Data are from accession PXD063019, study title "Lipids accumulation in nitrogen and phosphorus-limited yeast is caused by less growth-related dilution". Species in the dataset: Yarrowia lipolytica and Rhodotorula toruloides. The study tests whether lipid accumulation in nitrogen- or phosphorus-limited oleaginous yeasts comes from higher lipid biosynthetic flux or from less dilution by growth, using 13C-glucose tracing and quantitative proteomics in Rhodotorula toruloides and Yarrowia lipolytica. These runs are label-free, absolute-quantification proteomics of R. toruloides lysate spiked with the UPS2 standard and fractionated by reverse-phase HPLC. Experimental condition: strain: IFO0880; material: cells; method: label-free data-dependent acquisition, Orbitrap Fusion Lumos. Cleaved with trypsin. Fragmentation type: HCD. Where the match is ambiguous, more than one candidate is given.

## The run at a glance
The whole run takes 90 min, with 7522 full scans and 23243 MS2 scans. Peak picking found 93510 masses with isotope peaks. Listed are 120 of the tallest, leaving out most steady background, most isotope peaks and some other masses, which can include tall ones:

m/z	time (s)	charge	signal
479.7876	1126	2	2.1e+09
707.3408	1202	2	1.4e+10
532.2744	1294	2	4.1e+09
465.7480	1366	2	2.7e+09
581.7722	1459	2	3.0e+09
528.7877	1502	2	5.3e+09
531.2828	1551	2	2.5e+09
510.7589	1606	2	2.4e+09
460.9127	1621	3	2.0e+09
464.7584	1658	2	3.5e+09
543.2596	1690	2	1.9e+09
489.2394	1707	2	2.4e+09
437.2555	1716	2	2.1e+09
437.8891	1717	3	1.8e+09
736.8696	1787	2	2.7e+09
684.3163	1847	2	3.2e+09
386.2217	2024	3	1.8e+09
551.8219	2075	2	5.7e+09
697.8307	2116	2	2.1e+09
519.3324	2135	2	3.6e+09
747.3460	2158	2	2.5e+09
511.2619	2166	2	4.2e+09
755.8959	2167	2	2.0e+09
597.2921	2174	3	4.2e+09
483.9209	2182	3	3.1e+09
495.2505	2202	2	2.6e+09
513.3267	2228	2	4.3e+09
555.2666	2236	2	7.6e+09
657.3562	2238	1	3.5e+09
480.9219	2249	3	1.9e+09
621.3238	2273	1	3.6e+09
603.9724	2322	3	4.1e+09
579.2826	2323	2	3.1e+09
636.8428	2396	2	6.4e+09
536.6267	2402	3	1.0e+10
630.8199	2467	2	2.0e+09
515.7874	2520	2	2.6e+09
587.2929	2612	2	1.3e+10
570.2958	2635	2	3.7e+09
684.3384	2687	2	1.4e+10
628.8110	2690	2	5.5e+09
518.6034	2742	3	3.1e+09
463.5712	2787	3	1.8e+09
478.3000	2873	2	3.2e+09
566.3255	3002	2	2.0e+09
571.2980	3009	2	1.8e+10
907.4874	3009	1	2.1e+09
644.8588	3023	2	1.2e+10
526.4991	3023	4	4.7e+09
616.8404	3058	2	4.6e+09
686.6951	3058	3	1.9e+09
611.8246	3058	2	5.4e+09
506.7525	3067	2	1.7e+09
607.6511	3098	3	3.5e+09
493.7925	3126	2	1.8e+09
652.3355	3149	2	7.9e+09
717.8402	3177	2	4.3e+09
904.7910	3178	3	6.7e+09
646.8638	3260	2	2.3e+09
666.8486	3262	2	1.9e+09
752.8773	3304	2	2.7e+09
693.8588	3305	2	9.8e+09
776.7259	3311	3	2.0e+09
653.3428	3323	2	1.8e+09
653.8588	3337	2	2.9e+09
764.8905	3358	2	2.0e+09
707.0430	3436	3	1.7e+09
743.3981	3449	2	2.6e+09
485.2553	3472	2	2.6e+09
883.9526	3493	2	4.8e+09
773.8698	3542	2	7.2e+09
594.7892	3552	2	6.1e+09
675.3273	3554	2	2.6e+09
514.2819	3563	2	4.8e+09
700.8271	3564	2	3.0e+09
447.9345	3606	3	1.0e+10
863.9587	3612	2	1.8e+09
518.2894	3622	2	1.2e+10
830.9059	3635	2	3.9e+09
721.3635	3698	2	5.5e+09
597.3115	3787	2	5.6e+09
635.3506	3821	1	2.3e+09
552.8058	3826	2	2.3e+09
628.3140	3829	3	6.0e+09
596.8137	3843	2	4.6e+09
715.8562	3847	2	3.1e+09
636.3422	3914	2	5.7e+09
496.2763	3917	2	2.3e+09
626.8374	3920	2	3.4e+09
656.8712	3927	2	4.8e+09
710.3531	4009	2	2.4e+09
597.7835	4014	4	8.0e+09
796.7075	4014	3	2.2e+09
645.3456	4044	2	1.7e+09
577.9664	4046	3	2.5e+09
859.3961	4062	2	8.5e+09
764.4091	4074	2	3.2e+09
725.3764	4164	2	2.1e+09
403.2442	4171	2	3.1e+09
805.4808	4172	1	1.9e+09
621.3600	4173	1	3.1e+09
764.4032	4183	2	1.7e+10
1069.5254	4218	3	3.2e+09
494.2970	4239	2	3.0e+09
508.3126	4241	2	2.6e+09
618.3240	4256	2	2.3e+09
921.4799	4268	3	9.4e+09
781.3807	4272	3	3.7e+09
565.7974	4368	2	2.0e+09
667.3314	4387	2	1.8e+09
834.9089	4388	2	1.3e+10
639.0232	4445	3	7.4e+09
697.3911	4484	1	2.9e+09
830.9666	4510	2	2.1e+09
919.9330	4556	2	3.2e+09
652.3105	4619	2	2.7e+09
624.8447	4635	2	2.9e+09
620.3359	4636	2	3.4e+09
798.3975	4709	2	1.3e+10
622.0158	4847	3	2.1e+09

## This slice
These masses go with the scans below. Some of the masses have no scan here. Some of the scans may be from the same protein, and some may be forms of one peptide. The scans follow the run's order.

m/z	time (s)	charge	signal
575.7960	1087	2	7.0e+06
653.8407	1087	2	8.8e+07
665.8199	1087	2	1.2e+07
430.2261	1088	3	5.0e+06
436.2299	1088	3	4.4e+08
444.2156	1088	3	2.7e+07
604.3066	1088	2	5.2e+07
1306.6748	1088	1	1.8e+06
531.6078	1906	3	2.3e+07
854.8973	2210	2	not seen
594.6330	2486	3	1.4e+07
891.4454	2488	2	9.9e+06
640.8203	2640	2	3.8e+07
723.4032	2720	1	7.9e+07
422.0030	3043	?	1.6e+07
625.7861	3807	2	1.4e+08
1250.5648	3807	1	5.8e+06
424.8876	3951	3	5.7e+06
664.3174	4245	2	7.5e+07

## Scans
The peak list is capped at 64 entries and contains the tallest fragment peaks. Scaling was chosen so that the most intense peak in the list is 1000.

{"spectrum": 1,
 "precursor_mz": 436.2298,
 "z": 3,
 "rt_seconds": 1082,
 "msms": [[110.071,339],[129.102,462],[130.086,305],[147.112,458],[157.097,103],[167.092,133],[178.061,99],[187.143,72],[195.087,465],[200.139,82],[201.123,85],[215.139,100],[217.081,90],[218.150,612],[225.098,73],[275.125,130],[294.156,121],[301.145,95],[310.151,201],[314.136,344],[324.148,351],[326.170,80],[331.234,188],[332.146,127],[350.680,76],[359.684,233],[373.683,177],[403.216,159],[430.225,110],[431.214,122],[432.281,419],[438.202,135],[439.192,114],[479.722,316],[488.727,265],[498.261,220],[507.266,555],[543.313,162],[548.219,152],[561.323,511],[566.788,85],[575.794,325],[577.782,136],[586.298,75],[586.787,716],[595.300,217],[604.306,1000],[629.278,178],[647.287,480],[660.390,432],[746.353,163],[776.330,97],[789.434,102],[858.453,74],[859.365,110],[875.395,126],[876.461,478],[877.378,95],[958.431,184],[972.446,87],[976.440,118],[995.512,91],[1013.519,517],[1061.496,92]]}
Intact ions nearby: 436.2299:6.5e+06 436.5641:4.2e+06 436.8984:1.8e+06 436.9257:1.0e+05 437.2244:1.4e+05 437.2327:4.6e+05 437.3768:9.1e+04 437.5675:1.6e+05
Fragment annotation: 147.112: y_1 +K, 218.150: y_2 +A, 331.234: y_3 +L, 432.281: y_4 +T, 561.323: y_5 +E, 660.390: y_6 +V, 789.434: y_7 +E, 876.461: y_8 +S, 1013.519: y_9 +H, 507.266: y_9²⁺, 575.794: y_10²⁺ +H, 604.306: y_11²⁺ +G, 157.097: b_2 +VG, 294.156: b_3 +H, 431.214: b_4 +H, 647.287: b_6 +SE, 324.148: b_6²⁺, 746.353: b_7 +V, 373.683: b_7²⁺, 875.395: b_8 +E, 438.202: b_8²⁺, 976.440: b_9 +T, 488.727: b_9²⁺, 130.086: y_1-NH3, 200.139: y_2-H2O, 201.123: y_2-NH3, 543.313: y_5-H2O, 858.453: y_8-H2O, 995.512: y_9-H2O, 498.261: y_9-H2O²⁺, 566.788: y_10-H2O²⁺, 595.300: y_11-H2O²⁺, 629.278: b_6-H2O, 958.431: b_9-H2O, 479.722: b_9-H2O²⁺, 129.102: a_2, 403.216: a_4, 430.225: parent-H2O³⁺, 167.092: int. GH-CO, 187.143: int. TL-CO, 195.087: int. GH, 215.139: int. TL, 217.081: int. SE, 225.098: int. HS, 275.125: int. HH, 332.146: int. GHH, 110.071: H immonium
Call: VGHHSEVETLAK
ID confidence: 99%
Close rivals: none

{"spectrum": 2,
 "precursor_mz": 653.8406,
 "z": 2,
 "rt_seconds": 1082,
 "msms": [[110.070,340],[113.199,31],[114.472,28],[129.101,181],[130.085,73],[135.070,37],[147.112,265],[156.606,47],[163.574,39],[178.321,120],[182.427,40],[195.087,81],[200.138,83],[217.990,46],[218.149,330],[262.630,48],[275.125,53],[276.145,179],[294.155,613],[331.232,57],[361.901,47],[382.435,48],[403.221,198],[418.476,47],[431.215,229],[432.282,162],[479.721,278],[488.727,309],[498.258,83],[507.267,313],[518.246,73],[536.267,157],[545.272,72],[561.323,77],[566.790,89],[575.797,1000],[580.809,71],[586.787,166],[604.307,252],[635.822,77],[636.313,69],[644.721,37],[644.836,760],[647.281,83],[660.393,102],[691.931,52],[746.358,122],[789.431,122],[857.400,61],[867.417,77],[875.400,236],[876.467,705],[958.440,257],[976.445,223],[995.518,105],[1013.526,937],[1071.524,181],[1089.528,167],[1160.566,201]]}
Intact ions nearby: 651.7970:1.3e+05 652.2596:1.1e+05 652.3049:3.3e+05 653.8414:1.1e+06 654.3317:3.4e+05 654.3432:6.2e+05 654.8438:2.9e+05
The same neutral mass as scan 1, at another charge and at about the same time. The peaks in common include that scan's y_5, y_6, y_7, y_8, y_9, y_9²⁺, y_10²⁺ and y_11²⁺.
Fragment annotation: 147.112: y_1 +K, 218.149: y_2 +A, 331.232: y_3 +L, 432.282: y_4 +T, 561.323: y_5 +E, 660.393: y_6 +V, 789.431: y_7 +E, 876.467: y_8 +S, 1013.526: y_9 +H, 507.267: y_9²⁺, 575.797: y_10²⁺ +H, 604.307: y_11²⁺ +G, 294.155: b_3 +VGH, 431.215: b_4 +H, 518.246: b_5 +S, 647.281: b_6 +E, 746.358: b_7 +V, 875.400: b_8 +E, 976.445: b_9 +T, 488.727: b_9²⁺, 1089.528: b_10 +L, 545.272: b_10²⁺, 1160.566: b_11 +A, 130.085: y_1-NH3, 200.138: y_2-H2O, 995.518: y_9-H2O, 498.258: y_9-H2O²⁺, 566.790: y_10-H2O²⁺, 276.145: b_3-H2O, 857.400: b_8-H2O, 958.440: b_9-H2O, 479.721: b_9-H2O²⁺, 1071.524: b_10-H2O, 536.267: b_10-H2O²⁺, 129.101: a_2, 403.221: a_4, 644.836: parent-H2O²⁺, 195.087: int. GH, 275.125: int. HH, 110.070: H immonium
Call: VGHHSEVETLAK
ID confidence: 99%
Close rivals: none

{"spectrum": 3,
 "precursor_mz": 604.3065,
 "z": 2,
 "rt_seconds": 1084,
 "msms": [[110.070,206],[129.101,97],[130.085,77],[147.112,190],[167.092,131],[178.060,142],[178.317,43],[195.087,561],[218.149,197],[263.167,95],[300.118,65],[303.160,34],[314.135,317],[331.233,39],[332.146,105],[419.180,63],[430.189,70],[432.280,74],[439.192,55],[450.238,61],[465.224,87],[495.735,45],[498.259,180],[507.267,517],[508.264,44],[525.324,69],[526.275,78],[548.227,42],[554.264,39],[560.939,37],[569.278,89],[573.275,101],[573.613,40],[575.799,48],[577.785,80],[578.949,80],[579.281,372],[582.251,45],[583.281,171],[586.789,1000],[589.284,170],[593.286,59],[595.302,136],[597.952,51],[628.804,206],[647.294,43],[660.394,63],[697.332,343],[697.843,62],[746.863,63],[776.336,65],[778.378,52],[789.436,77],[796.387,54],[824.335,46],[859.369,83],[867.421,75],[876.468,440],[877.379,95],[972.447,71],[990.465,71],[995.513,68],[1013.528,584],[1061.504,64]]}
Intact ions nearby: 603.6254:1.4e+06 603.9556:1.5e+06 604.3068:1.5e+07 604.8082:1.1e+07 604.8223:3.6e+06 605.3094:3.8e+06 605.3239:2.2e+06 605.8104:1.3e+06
Relative to scan 2, the neutral mass is about 99.07 Da lighter. The two peak together, so the shorter may have broken off the longer in the ion source. Shared peaks include scan 2's y_3, y_4, y_6, y_7, y_8, y_9, y_9²⁺ and y_10²⁺. Moved by the same mass: that scan's b_3 to 195.087 (b_2 here), b_4 to 332.146 (b_3 here), b_5 to 419.180 (b_4 here), b_7 to 647.294 (b_6 here), b_8 to 776.336 (b_7 here).
Fragment annotation: 147.112: y_1 +K, 218.149: y_2 +A, 331.233: y_3 +L, 432.280: y_4 +T, 660.394: y_6 +VE, 789.436: y_7 +E, 876.468: y_8 +S, 1013.528: y_9 +H, 507.267: y_9²⁺, 575.799: y_10²⁺ +H, 195.087: b_2 +GH, 332.146: b_3 +H, 419.180: b_4 +S, 548.227: b_5 +E, 647.294: b_6 +V, 776.336: b_7 +E, 877.379: b_8 +T, 439.192: b_8²⁺, 990.465: b_9 +L, 495.735: b_9²⁺, 1061.504: b_10 +A, 129.101: y_1-H2O, 130.085: y_1-NH3, 995.513: y_9-H2O, 498.259: y_9-H2O²⁺, 314.135: b_3-H2O, 859.369: b_8-H2O, 430.189: b_8-H2O²⁺, 972.447: b_9-H2O, 167.092: a_2, 595.302: parent-H2O²⁺, 110.070: H immonium
Call: GHHSEVETLAK
ID confidence: 99%
Close rivals: none

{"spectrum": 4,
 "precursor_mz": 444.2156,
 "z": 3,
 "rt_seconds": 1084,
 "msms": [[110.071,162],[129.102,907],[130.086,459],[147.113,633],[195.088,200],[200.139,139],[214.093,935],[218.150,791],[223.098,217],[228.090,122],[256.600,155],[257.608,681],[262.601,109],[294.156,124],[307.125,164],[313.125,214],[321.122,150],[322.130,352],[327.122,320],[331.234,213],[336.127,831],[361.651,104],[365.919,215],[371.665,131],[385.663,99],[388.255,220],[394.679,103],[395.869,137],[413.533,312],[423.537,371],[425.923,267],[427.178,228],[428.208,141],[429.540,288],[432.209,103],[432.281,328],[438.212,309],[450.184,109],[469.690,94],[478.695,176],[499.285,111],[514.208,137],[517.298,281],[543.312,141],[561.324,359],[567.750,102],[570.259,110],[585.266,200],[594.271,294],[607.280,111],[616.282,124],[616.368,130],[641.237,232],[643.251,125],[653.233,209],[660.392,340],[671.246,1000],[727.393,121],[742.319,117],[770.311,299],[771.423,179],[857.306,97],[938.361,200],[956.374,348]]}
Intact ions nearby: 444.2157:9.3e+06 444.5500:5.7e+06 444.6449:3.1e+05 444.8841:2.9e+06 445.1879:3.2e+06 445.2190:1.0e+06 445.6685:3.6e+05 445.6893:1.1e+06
Compared with scan 1, the neutral mass is about 23.96 Da heavier. The peaks in common include scan 1's b_3, y_1, y_2, y_3, y_4, y_5 and y_6. Moved by the same mass, divided by the ion's charge: that scan's b_6 to 671.246, b_6²⁺ to 336.127, b_7 to 770.311, b_7²⁺ to 385.663, b_8²⁺ to 450.184.
Fragment annotation: 147.113: y_1 +K, 218.150: y_2 +A, 331.234: y_3 +L, 432.281: y_4 +T, 561.324: y_5 +E, 660.392: y_6 +V, 616.282: y_11²⁺, 294.156: b_3 +VGH, 671.246: b_6 +HSE[Cation:Al], 336.127: b_6²⁺, 770.311: b_7 +V, 385.663: b_7²⁺, 450.184: b_8²⁺ +E, 130.086: y_1-NH3, 200.139: y_2-H2O, 543.312: y_5-H2O, 607.280: y_11-H2O²⁺, 653.233: b_6-H2O, 327.122: b_6-H2O²⁺, 129.102: a_2, 643.251: a_6, 742.319: a_7, 438.212: parent-H2O³⁺, 195.088: int. GH, 110.071: H immonium
Call: VGHHSEVETLAK plus an aluminium ion in place of three protons (+23.958 Da), site not determined
ID confidence: 90%
Close rivals: none

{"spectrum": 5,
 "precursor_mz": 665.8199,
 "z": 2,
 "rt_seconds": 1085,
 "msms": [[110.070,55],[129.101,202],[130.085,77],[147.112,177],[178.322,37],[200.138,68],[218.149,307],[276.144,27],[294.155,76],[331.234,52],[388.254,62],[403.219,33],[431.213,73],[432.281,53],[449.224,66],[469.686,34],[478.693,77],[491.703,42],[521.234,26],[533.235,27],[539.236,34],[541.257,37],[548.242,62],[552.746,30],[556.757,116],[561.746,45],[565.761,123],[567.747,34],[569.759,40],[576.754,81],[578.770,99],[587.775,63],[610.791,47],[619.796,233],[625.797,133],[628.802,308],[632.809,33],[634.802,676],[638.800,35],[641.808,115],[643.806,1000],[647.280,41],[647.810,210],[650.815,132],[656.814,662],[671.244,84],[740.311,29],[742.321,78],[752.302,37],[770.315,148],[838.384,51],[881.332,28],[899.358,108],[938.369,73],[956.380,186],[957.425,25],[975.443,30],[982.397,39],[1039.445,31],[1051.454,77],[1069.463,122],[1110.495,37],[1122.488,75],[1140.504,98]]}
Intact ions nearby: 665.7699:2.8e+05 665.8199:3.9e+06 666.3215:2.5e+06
Same neutral mass as scan 4, at another charge and at about the same time. Recurring here: that scan's b_3, b_6, b_7, y_1, y_2, y_3 and y_4.
Fragment annotation: 147.112: y_1 +K, 218.149: y_2 +A, 331.234: y_3 +L, 432.281: y_4 +T, 587.775: y_10²⁺, 294.155: b_3 +VGH, 431.213: b_4 +H, 671.244: b_6 +SE[Cation:Al], 770.315: b_7 +V, 899.358: b_8 +E, 130.085: y_1-NH3, 200.138: y_2-H2O, 578.770: y_10-H2O²⁺, 276.144: b_3-H2O, 752.302: b_7-H2O, 982.397: b_9-H2O, 491.703: b_9-H2O²⁺, 548.242: b_10-H2O²⁺, 129.101: a_2, 403.219: a_4, 742.321: a_7, 656.814: parent-H2O²⁺, 110.070: H immonium
Call: VGHHSEVETLAK and an aluminium ion in place of three protons (+23.958 Da), position not fixed by the fragments
ID confidence: 90%
Close rivals: none

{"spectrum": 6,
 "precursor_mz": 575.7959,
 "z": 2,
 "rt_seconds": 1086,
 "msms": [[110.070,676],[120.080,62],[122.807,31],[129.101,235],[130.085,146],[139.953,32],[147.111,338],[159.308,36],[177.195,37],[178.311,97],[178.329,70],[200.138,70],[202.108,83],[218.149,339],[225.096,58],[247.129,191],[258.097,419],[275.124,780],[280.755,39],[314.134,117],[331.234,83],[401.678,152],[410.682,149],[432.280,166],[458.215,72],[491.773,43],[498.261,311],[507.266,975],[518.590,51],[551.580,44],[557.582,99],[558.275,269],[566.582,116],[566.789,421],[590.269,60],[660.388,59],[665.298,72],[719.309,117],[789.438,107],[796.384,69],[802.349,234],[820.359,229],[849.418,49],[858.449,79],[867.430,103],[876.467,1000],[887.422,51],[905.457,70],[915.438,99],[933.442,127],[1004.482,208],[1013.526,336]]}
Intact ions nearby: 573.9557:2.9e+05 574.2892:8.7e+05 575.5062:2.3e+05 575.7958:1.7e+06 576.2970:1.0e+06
Compared with scan 3, the neutral mass is about 57.02 Da lighter. The two peak together, so the shorter may have broken off the longer in the ion source. Shared peaks include scan 3's y_2, y_3, y_4, y_6, y_7, y_8, y_9 and y_9²⁺. Moved by the same mass, divided by the ion's charge: scan 3's b_3 to 275.124 (b_2 here), b_6 to 590.269 (b_5 here), b_7 to 719.309 (b_6 here), b_8 to 820.359 (b_7 here), b_8²⁺ to 410.682 (b_7²⁺ here).
Fragment annotation: 147.111: y_1 +K, 218.149: y_2 +A, 331.234: y_3 +L, 432.280: y_4 +T, 660.388: y_6 +VE, 789.438: y_7 +E, 876.467: y_8 +S, 1013.526: y_9 +H, 507.266: y_9²⁺, 275.124: b_2 +HH, 590.269: b_5 +SEV, 719.309: b_6 +E, 820.359: b_7 +T, 410.682: b_7²⁺, 933.442: b_8 +L, 1004.482: b_9 +A, 129.101: y_1-H2O, 130.085: y_1-NH3, 200.138: y_2-H2O, 858.449: y_8-H2O, 498.261: y_9-H2O²⁺, 802.349: b_7-H2O, 401.678: b_7-H2O²⁺, 915.438: b_8-H2O, 458.215: b_8-H2O²⁺, 247.129: a_2, 566.789: parent-H2O²⁺, 225.096: int. HS, 110.070: H immonium
Call: HHSEVETLAK
ID confidence: 99%
Close rivals: none

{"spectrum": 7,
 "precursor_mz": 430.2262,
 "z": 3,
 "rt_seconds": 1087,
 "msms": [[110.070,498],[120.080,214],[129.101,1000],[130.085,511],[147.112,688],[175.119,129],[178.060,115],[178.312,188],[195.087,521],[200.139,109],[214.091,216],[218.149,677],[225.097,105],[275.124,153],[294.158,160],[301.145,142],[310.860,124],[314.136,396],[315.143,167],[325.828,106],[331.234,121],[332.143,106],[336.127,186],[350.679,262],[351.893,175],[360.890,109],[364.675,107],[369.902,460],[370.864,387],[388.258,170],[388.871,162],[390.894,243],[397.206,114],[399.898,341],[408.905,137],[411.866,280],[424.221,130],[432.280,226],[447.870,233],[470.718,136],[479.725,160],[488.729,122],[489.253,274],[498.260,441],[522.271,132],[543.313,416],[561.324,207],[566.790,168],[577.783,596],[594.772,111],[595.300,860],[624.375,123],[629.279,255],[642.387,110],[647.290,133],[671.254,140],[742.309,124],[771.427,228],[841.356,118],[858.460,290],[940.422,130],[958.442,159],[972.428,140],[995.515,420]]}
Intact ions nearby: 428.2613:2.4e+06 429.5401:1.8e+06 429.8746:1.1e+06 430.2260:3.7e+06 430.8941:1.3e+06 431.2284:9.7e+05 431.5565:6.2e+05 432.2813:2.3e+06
Fragment annotation: 147.112: y_1 +K, 218.149: y_2 +A, 331.234: y_3 +L, 432.280: y_4 +T, 561.324: y_5 +E, 771.427: y_7 +E[Dehydrated]V, 858.460: y_8 +S, 995.515: y_9 +H, 498.260: y_9²⁺, 566.790: y_10²⁺ +H, 595.300: y_11²⁺ +G, 397.206: y_11³⁺, 294.158: b_3 +VGH, 629.279: b_6 +HSE[Dehydrated], 315.143: b_6²⁺, 364.675: b_7²⁺ +V, 958.442: b_9 +ET, 479.725: b_9²⁺, 130.085: y_1-NH3, 200.139: y_2-H2O, 543.313: y_5-H2O, 642.387: y_6-H2O, 489.253: y_9-H2O²⁺, 940.422: b_9-H2O, 470.718: b_9-H2O²⁺, 129.101: a_2, 424.221: parent-H2O³⁺, 195.087: int. GH, 225.097: int. HS, 275.124: int. HH, 336.127: int. HSE[Dehydrated], 110.070: H immonium
Call: VGHHSE[Dehydrated]VETLAK
ID confidence: 45%
Close rivals: VGHHS[Dehydrated]EVETLAK 20%; VGHHSEVE[Dehydrated]TLAK 15%; none of these 20%
The doubt is over which residue is modified.

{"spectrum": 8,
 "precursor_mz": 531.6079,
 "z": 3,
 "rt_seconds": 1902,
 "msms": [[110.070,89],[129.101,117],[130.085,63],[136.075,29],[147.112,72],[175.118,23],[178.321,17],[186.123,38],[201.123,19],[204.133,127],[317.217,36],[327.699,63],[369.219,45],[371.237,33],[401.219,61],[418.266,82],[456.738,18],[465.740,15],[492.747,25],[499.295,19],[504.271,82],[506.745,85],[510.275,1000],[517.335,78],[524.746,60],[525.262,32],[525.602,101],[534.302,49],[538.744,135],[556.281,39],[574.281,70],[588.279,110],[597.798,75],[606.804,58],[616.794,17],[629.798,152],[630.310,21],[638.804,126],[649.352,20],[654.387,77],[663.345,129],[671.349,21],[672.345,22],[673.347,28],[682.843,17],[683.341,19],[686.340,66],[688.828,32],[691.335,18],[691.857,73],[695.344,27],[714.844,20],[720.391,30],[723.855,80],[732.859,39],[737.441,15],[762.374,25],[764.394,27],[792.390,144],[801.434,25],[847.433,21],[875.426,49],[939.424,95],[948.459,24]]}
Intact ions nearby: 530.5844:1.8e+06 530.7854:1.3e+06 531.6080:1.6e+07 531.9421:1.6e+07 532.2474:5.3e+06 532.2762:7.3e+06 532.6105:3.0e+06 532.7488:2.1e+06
Fragment annotation: 147.112: y_1 +K, 204.133: y_2 +G, 317.217: y_3 +I, 418.266: y_4 +T, 517.335: y_5 +V, 654.387: y_6 +H, 327.699: y_6²⁺, 801.434: y_7 +M[Oxidation], 401.219: y_7²⁺, 465.740: y_8²⁺ +E, 371.237: b_3 +RIT, 186.123: b_3²⁺, 534.302: b_4 +Y, 663.345: b_5 +E, 792.390: b_6 +E, 939.424: b_7 +M[Oxidation], 538.744: b_8²⁺ +H, 588.279: b_9²⁺ +V, 638.804: b_10²⁺ +T, 695.344: b_11²⁺ +I, 723.855: b_12²⁺ +G, 129.101: y_1-H2O, 130.085: y_1-NH3, 201.123: y_4-NH3²⁺, 369.219: y_7-CH4SO²⁺, 456.738: y_8-H2O²⁺, 875.426: b_7-CH4SO, 629.798: b_10-H2O²⁺, 686.340: b_11-H2O²⁺, 714.844: b_12-H2O²⁺, 764.394: a_6, 510.275: parent-CH4SO³⁺, 525.602: parent-H2O³⁺, 110.070: H immonium, 136.075: Y immonium
Call: RITYEEM[Oxidation]HVTIGK
ID confidence: 99%
Close rivals: none

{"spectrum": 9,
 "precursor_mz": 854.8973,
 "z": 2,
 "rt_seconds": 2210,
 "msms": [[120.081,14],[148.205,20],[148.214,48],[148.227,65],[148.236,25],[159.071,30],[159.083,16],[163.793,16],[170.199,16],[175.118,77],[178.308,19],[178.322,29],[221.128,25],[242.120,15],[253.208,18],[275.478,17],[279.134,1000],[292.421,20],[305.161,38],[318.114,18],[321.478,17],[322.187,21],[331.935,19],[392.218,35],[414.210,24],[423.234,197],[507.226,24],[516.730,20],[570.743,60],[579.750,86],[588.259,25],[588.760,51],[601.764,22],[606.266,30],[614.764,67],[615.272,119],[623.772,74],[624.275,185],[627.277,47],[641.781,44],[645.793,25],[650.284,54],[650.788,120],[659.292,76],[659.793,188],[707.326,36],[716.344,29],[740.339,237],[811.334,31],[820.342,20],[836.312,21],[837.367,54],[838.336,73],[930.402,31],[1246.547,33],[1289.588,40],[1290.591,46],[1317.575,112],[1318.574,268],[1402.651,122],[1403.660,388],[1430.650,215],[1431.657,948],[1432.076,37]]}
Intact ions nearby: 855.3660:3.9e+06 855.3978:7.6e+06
Fragment annotation: 279.134: y_2 +PY, 392.218: y_3 +I, 414.210: b_4, 930.402: b_11, 588.259: b_14²⁺ +TSG, 1246.547: b_15 +A, 623.772: b_15²⁺, 1317.575: b_16 +A, 659.292: b_16²⁺, 1430.650: b_17 +I, 507.226: b_12-H2O²⁺, 579.750: b_14-NH3²⁺, 614.764: b_15-H2O²⁺, 650.284: b_16-H2O²⁺, 650.788: b_16-NH3²⁺, 707.326: b_17-NH3²⁺, 1289.588: a_16, 1290.591: a_16 M+1
Call: ARGEGSGGGSNTSGAAIPY
ID confidence: 85%
Close rivals: none of these 15%

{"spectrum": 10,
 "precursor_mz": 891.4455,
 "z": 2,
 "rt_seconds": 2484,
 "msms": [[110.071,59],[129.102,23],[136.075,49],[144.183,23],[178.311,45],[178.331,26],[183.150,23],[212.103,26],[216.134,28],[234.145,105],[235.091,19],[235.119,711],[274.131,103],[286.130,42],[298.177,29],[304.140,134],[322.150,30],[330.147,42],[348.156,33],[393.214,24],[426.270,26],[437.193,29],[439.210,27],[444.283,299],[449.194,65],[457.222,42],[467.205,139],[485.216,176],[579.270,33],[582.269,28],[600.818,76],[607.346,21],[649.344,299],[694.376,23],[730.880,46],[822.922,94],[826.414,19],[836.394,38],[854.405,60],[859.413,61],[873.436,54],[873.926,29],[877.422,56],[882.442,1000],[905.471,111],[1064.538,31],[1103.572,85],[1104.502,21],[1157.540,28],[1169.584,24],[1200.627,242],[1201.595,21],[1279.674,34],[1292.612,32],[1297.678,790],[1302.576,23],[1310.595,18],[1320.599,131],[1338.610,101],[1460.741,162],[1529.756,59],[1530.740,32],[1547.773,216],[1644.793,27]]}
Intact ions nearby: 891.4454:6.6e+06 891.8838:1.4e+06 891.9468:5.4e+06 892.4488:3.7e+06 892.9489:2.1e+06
Fragment annotation: 234.145: y_2 +SK, 444.283: y_4 +PL, 607.346: y_5 +Y, 694.376: y_6 +S, 905.471: y_8 +PN, 1103.572: y_10 +PT, 1200.627: y_11 +P, 600.818: y_11²⁺, 1297.678: y_12 +P, 649.344: y_12²⁺, 1460.741: y_13 +Y, 730.880: y_13²⁺, 1547.773: y_14 +S, 822.922: y_15²⁺ +P, 235.119: b_2 +HP, 322.150: b_3 +S, 485.216: b_4 +Y, 582.269: b_5 +P, 877.422: b_8 +PPT, 439.210: b_8²⁺, 1338.610: b_12, 129.102: y_1-H2O, 216.134: y_2-H2O, 426.270: y_4-H2O, 1279.674: y_12-H2O, 1529.756: y_14-H2O, 304.140: b_3-H2O, 467.205: b_4-H2O, 859.413: b_8-H2O, 1157.540: b_11-H2O, 579.270: b_11-H2O²⁺, 1320.599: b_12-H2O, 1530.740: b_14-H2O, 457.222: a_4, 882.442: parent-H2O²⁺, 212.103: int. PN, 298.177: int. PLS, 330.147: int. PSY-H2O, 348.156: int. PSY, 393.214: int. PPPT, 110.071: H immonium, 136.075: Y immonium
Call: HPSYPPPTPNSYPLSK
ID confidence: 99%
Close rivals: none

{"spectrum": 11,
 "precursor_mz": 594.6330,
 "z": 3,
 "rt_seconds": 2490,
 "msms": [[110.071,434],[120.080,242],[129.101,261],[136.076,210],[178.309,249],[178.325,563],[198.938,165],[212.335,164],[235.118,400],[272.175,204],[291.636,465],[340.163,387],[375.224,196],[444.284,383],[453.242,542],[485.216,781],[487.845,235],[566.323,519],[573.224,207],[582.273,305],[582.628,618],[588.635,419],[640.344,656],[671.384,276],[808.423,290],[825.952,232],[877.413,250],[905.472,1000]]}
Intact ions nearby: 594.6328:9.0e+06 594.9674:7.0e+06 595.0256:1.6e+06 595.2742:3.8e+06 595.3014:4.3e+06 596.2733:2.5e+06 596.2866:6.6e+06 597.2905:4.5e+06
Same neutral mass as scan 10, at another charge and at about the same time. Shared peaks include that scan's b_2, b_4, b_5, b_8, y_4 and y_8.
Fragment annotation: 444.284: y_4, 808.423: y_7 +NSY, 905.472: y_8 +P, 453.242: y_8²⁺, 235.118: b_2 +HP, 485.216: b_4 +SY, 582.273: b_5 +P, 291.636: b_5²⁺, 340.163: b_6²⁺ +P, 877.413: b_8 +PT, 129.101: y_1-H2O, 640.344: y_12-H2O²⁺, 588.635: parent-H2O³⁺, 110.071: H immonium, 136.076: Y immonium
Call: HPSYPPPTPNSYPLSK
ID confidence: 90%
Close rivals: none

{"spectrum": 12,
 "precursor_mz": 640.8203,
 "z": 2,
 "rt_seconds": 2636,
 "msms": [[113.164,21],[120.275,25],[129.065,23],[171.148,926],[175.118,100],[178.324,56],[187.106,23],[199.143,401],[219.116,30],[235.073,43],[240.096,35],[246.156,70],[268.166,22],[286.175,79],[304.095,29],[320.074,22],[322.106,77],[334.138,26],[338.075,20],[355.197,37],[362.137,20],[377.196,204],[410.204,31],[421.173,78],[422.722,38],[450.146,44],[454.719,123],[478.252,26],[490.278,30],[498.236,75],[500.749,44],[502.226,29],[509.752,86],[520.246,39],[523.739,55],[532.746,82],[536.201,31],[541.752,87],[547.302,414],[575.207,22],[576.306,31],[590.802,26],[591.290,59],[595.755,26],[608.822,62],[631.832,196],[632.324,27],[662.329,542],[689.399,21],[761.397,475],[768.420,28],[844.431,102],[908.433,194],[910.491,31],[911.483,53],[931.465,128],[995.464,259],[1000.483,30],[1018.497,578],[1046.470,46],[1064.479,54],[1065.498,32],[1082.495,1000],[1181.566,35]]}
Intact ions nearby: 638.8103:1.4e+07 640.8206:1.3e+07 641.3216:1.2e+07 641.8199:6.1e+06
Fragment annotation: 175.118: y_1 +R, 246.156: y_2 +A, 377.196: y_3 +M, 490.278: y_4 +I, 547.302: y_5 +G, 662.329: y_6 +D, 761.397: y_7 +V, 908.433: y_8 +M[Oxidation], 454.719: y_8²⁺, 995.464: y_9 +S, 498.236: y_9²⁺, 1082.495: y_10 +S, 541.752: y_10²⁺, 1181.566: y_11 +V, 591.290: y_11²⁺, 199.143: b_2 +VV, 286.175: b_3 +S, 520.246: b_5 +SM[Oxidation], 844.431: y_8-CH4SO, 422.722: y_8-CH4SO²⁺, 931.465: y_9-CH4SO, 1018.497: y_10-CH4SO, 1064.479: y_10-H2O, 509.752: y_10-CH4SO²⁺, 532.746: y_10-H2O²⁺, 268.166: b_3-H2O, 355.197: b_4-H2O, 171.148: a_2, 608.822: parent-CH4SO²⁺, 187.106: int. VS, 235.073: int. SM[Oxidation], 304.095: int. SSM[Oxidation]-H2O, 322.106: int. SSM[Oxidation], 362.137: int. M[Oxidation]VD, 421.173: int. VSSM[Oxidation]
Call: VVSSM[Oxidation]VDGIMAR
ID confidence: 99%
Close rivals: none

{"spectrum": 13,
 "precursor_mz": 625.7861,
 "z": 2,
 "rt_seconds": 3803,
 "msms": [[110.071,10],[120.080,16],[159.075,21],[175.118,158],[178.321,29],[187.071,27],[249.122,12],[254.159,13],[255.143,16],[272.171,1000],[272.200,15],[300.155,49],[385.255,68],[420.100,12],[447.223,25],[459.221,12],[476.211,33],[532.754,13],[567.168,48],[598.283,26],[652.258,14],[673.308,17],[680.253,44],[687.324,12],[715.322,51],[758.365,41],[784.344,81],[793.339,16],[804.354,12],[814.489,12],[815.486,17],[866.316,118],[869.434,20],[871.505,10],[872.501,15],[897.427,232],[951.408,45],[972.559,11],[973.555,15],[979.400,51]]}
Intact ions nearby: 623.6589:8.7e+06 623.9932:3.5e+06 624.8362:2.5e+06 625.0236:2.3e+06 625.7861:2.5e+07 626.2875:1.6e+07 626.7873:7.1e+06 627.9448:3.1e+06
Fragment annotation: 175.118: y_1 +R, 272.171: y_2 +P, 385.255: y_3 +L, 673.308: y_5 +HC[Trioxidation], 804.354: y_6 +M, 951.408: y_7 +F, 476.211: y_7²⁺, 532.754: y_8²⁺ +I, 187.071: b_2 +DA, 300.155: b_3 +I, 447.223: b_4 +F, 715.322: b_6 +MH, 866.316: b_7 +C[Trioxidation], 979.400: b_8 +L, 254.159: y_2-H2O, 255.143: y_2-NH3, 159.075: a_2, 687.324: a_6, 420.100: int. MHC[Trioxidation], 567.168: int. FMHC[Trioxidation], 110.071: H immonium, 120.080: F immonium
Call: DAIFMHC[Trioxidation]LPR
ID confidence: 90%
Close rivals: none

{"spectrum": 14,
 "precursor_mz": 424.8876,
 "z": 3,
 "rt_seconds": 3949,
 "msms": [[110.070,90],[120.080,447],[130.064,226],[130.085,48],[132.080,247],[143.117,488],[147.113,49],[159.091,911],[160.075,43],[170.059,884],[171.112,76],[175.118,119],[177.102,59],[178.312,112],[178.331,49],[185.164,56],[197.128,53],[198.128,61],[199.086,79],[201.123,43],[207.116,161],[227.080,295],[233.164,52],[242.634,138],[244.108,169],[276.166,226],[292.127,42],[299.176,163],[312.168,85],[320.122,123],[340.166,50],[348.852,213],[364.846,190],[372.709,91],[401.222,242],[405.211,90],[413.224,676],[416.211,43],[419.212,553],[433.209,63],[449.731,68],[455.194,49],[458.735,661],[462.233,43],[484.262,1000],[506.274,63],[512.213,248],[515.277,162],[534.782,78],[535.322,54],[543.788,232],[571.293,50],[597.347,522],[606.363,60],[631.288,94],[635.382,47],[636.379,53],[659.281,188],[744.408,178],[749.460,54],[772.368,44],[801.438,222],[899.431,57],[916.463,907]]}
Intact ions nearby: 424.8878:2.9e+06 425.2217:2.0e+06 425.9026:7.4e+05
Fragment annotation: 175.118: y_1 +R, 276.166: y_2 +T, 413.224: y_3 +H, 207.116: y_3²⁺, 484.262: y_4 +A, 242.634: y_4²⁺, 597.347: y_5 +L, 299.176: y_5²⁺, 744.408: y_6 +F, 372.709: y_6²⁺, 801.438: y_7 +G, 401.222: y_7²⁺, 916.463: y_8 +D, 458.735: y_8²⁺, 515.277: y_9²⁺ +L, 543.788: y_10²⁺ +G, 244.108: b_2 +WG, 899.431: y_8-NH3, 449.731: y_8-H2O²⁺, 506.274: y_9-H2O²⁺, 534.782: y_10-H2O²⁺, 419.212: parent-NH3³⁺, 143.117: int. GL-CO, 171.112: int. GL, 320.122: int. DGF, 433.209: int. LDGF, 110.070: H immonium, 120.080: F immonium, 159.091: W immonium
Call: WGLDGFLAHTR
ID confidence: 99%
Close rivals: none

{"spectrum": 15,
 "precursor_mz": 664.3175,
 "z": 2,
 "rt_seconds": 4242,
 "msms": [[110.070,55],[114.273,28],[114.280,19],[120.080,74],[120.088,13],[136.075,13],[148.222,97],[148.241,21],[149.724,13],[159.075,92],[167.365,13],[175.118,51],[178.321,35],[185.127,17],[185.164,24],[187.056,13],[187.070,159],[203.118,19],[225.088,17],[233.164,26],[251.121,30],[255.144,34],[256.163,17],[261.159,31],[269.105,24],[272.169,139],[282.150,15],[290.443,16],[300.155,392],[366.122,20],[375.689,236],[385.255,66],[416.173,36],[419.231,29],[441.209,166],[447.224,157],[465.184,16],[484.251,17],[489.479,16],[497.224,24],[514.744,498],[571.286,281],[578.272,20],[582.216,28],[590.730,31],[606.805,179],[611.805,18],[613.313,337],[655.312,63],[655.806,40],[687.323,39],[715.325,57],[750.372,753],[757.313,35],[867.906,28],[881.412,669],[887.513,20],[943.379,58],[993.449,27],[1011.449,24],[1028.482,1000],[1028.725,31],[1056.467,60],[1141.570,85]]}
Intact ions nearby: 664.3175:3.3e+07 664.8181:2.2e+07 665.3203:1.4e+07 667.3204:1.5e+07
Relative to scan 13, this peptide measures about 77.06 Da heavier. Shared peaks include scan 13's b_2, b_3, b_4, b_6, y_1, y_2 and y_3. Moved by the same mass: scan 13's b_7 to 943.379, b_8 to 1056.467, y_5 to 750.372, y_6 to 881.412, y_7 to 1028.482.
Fragment annotation: 175.118: y_1 +R, 272.169: y_2 +P, 385.255: y_3 +L, 613.313: y_4 +C[Nethylmaleimide], 750.372: y_5 +H, 375.689: y_5²⁺, 881.412: y_6 +M, 441.209: y_6²⁺, 1028.482: y_7 +F, 514.744: y_7²⁺, 1141.570: y_8 +I, 571.286: y_8²⁺, 606.805: y_9²⁺ +A, 187.070: b_2 +DA, 300.155: b_3 +I, 447.224: b_4 +F, 715.325: b_6 +MH, 943.379: b_7 +C[Nethylmaleimide], 1056.467: b_8 +L, 255.144: y_2-NH3, 1011.449: y_7-NH3, 159.075: a_2, 419.231: a_4, 687.323: a_6, 655.312: parent-H2O²⁺, 655.806: parent-NH3²⁺, 185.127: int. AI, 233.164: int. IF-CO, 261.159: int. IF, 269.105: int. MH, 366.122: int. HC[Nethylmaleimide], 416.173: int. FMH, 110.070: H immonium, 120.080: F immonium
Call: DAIFMHC[Nethylmaleimide]LPR
ID confidence: 99%
Close rivals: none

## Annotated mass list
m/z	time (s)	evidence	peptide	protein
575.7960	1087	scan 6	HHSEVETLAK	ornithine carbamoyltransferase (A0A2T0AE55)
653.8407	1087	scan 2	VGHHSEVETLAK	ornithine carbamoyltransferase (A0A2T0AE55)
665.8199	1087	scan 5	VGHHSEVETLAK, carrying an aluminium ion in place of three protons (+23.958 Da) at an undetermined site	ornithine carbamoyltransferase (A0A2T0AE55)
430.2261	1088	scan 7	VGHHSE[Dehydrated]VETLAK (only a guess)	ornithine carbamoyltransferase (A0A2T0AE55), if the peptide is right
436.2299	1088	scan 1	VGHHSEVETLAK	ornithine carbamoyltransferase (A0A2T0AE55)
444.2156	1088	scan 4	VGHHSEVETLAK with an aluminium ion in place of three protons (+23.958 Da); the site is not settled	ornithine carbamoyltransferase (A0A2T0AE55)
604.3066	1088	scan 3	GHHSEVETLAK	ornithine carbamoyltransferase (A0A2T0AE55)
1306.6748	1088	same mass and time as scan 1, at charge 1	VGHHSEVETLAK	ornithine carbamoyltransferase (A0A2T0AE55)
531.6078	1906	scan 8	RITYEEM[Oxidation]HVTIGK	Xanthine phosphoribosyltransferase 1 (A0A2T0AG99)
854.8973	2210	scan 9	ARGEGSGGGSNTSGAAIPY	Rhomboid-type serine protease (A0A0K3CHS6)
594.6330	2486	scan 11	HPSYPPPTPNSYPLSK	Rhomboid-type serine protease (A0A0K3CHS6)
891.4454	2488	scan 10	HPSYPPPTPNSYPLSK	Rhomboid-type serine protease (A0A0K3CHS6)
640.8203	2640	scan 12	VVSSM[Oxidation]VDGIMAR	ornithine carbamoyltransferase (A0A2T0AE55)
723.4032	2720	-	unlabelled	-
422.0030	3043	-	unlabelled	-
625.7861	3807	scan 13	DAIFMHC[Trioxidation]LPR	ornithine carbamoyltransferase (A0A2T0AE55)
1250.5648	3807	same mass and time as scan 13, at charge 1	DAIFMHC[Trioxidation]LPR	ornithine carbamoyltransferase (A0A2T0AE55)
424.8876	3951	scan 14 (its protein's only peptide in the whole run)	WGLDGFLAHTR	BY PROTMAP: gi|472587131|gb|EMS24630.1| kynurenine/2-aminoadipate aminotransferase [Rhodosporidium toruloides NP11] gi|647394683|emb|CDR35916.1| RHTO0S01e10088g1_1 [Rhodosporidium toruloides] (A0A0K3CA58) (rests on one peptide)
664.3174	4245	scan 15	DAIFMHC[Nethylmaleimide]LPR	ornithine carbamoyltransferase (A0A2T0AE55)

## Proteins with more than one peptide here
- Scans 1, 2, 3, 4, 5, 6, 12, 13 and 15: 5 peptides of ornithine carbamoyltransferase (AAT19DRAFT_13302, A0A2T0AE55). These scans cover residues 155-178 and 333-342 of its 383 residues. Scan 7 may belong here too.
- Scans 9, 10 and 11: 2 peptides of Rhomboid-type serine protease (FGENESH: predicted gene_8.214, A0A0K3CHS6). These scans cover residues 111-129 and 288-303 of its 690 residues.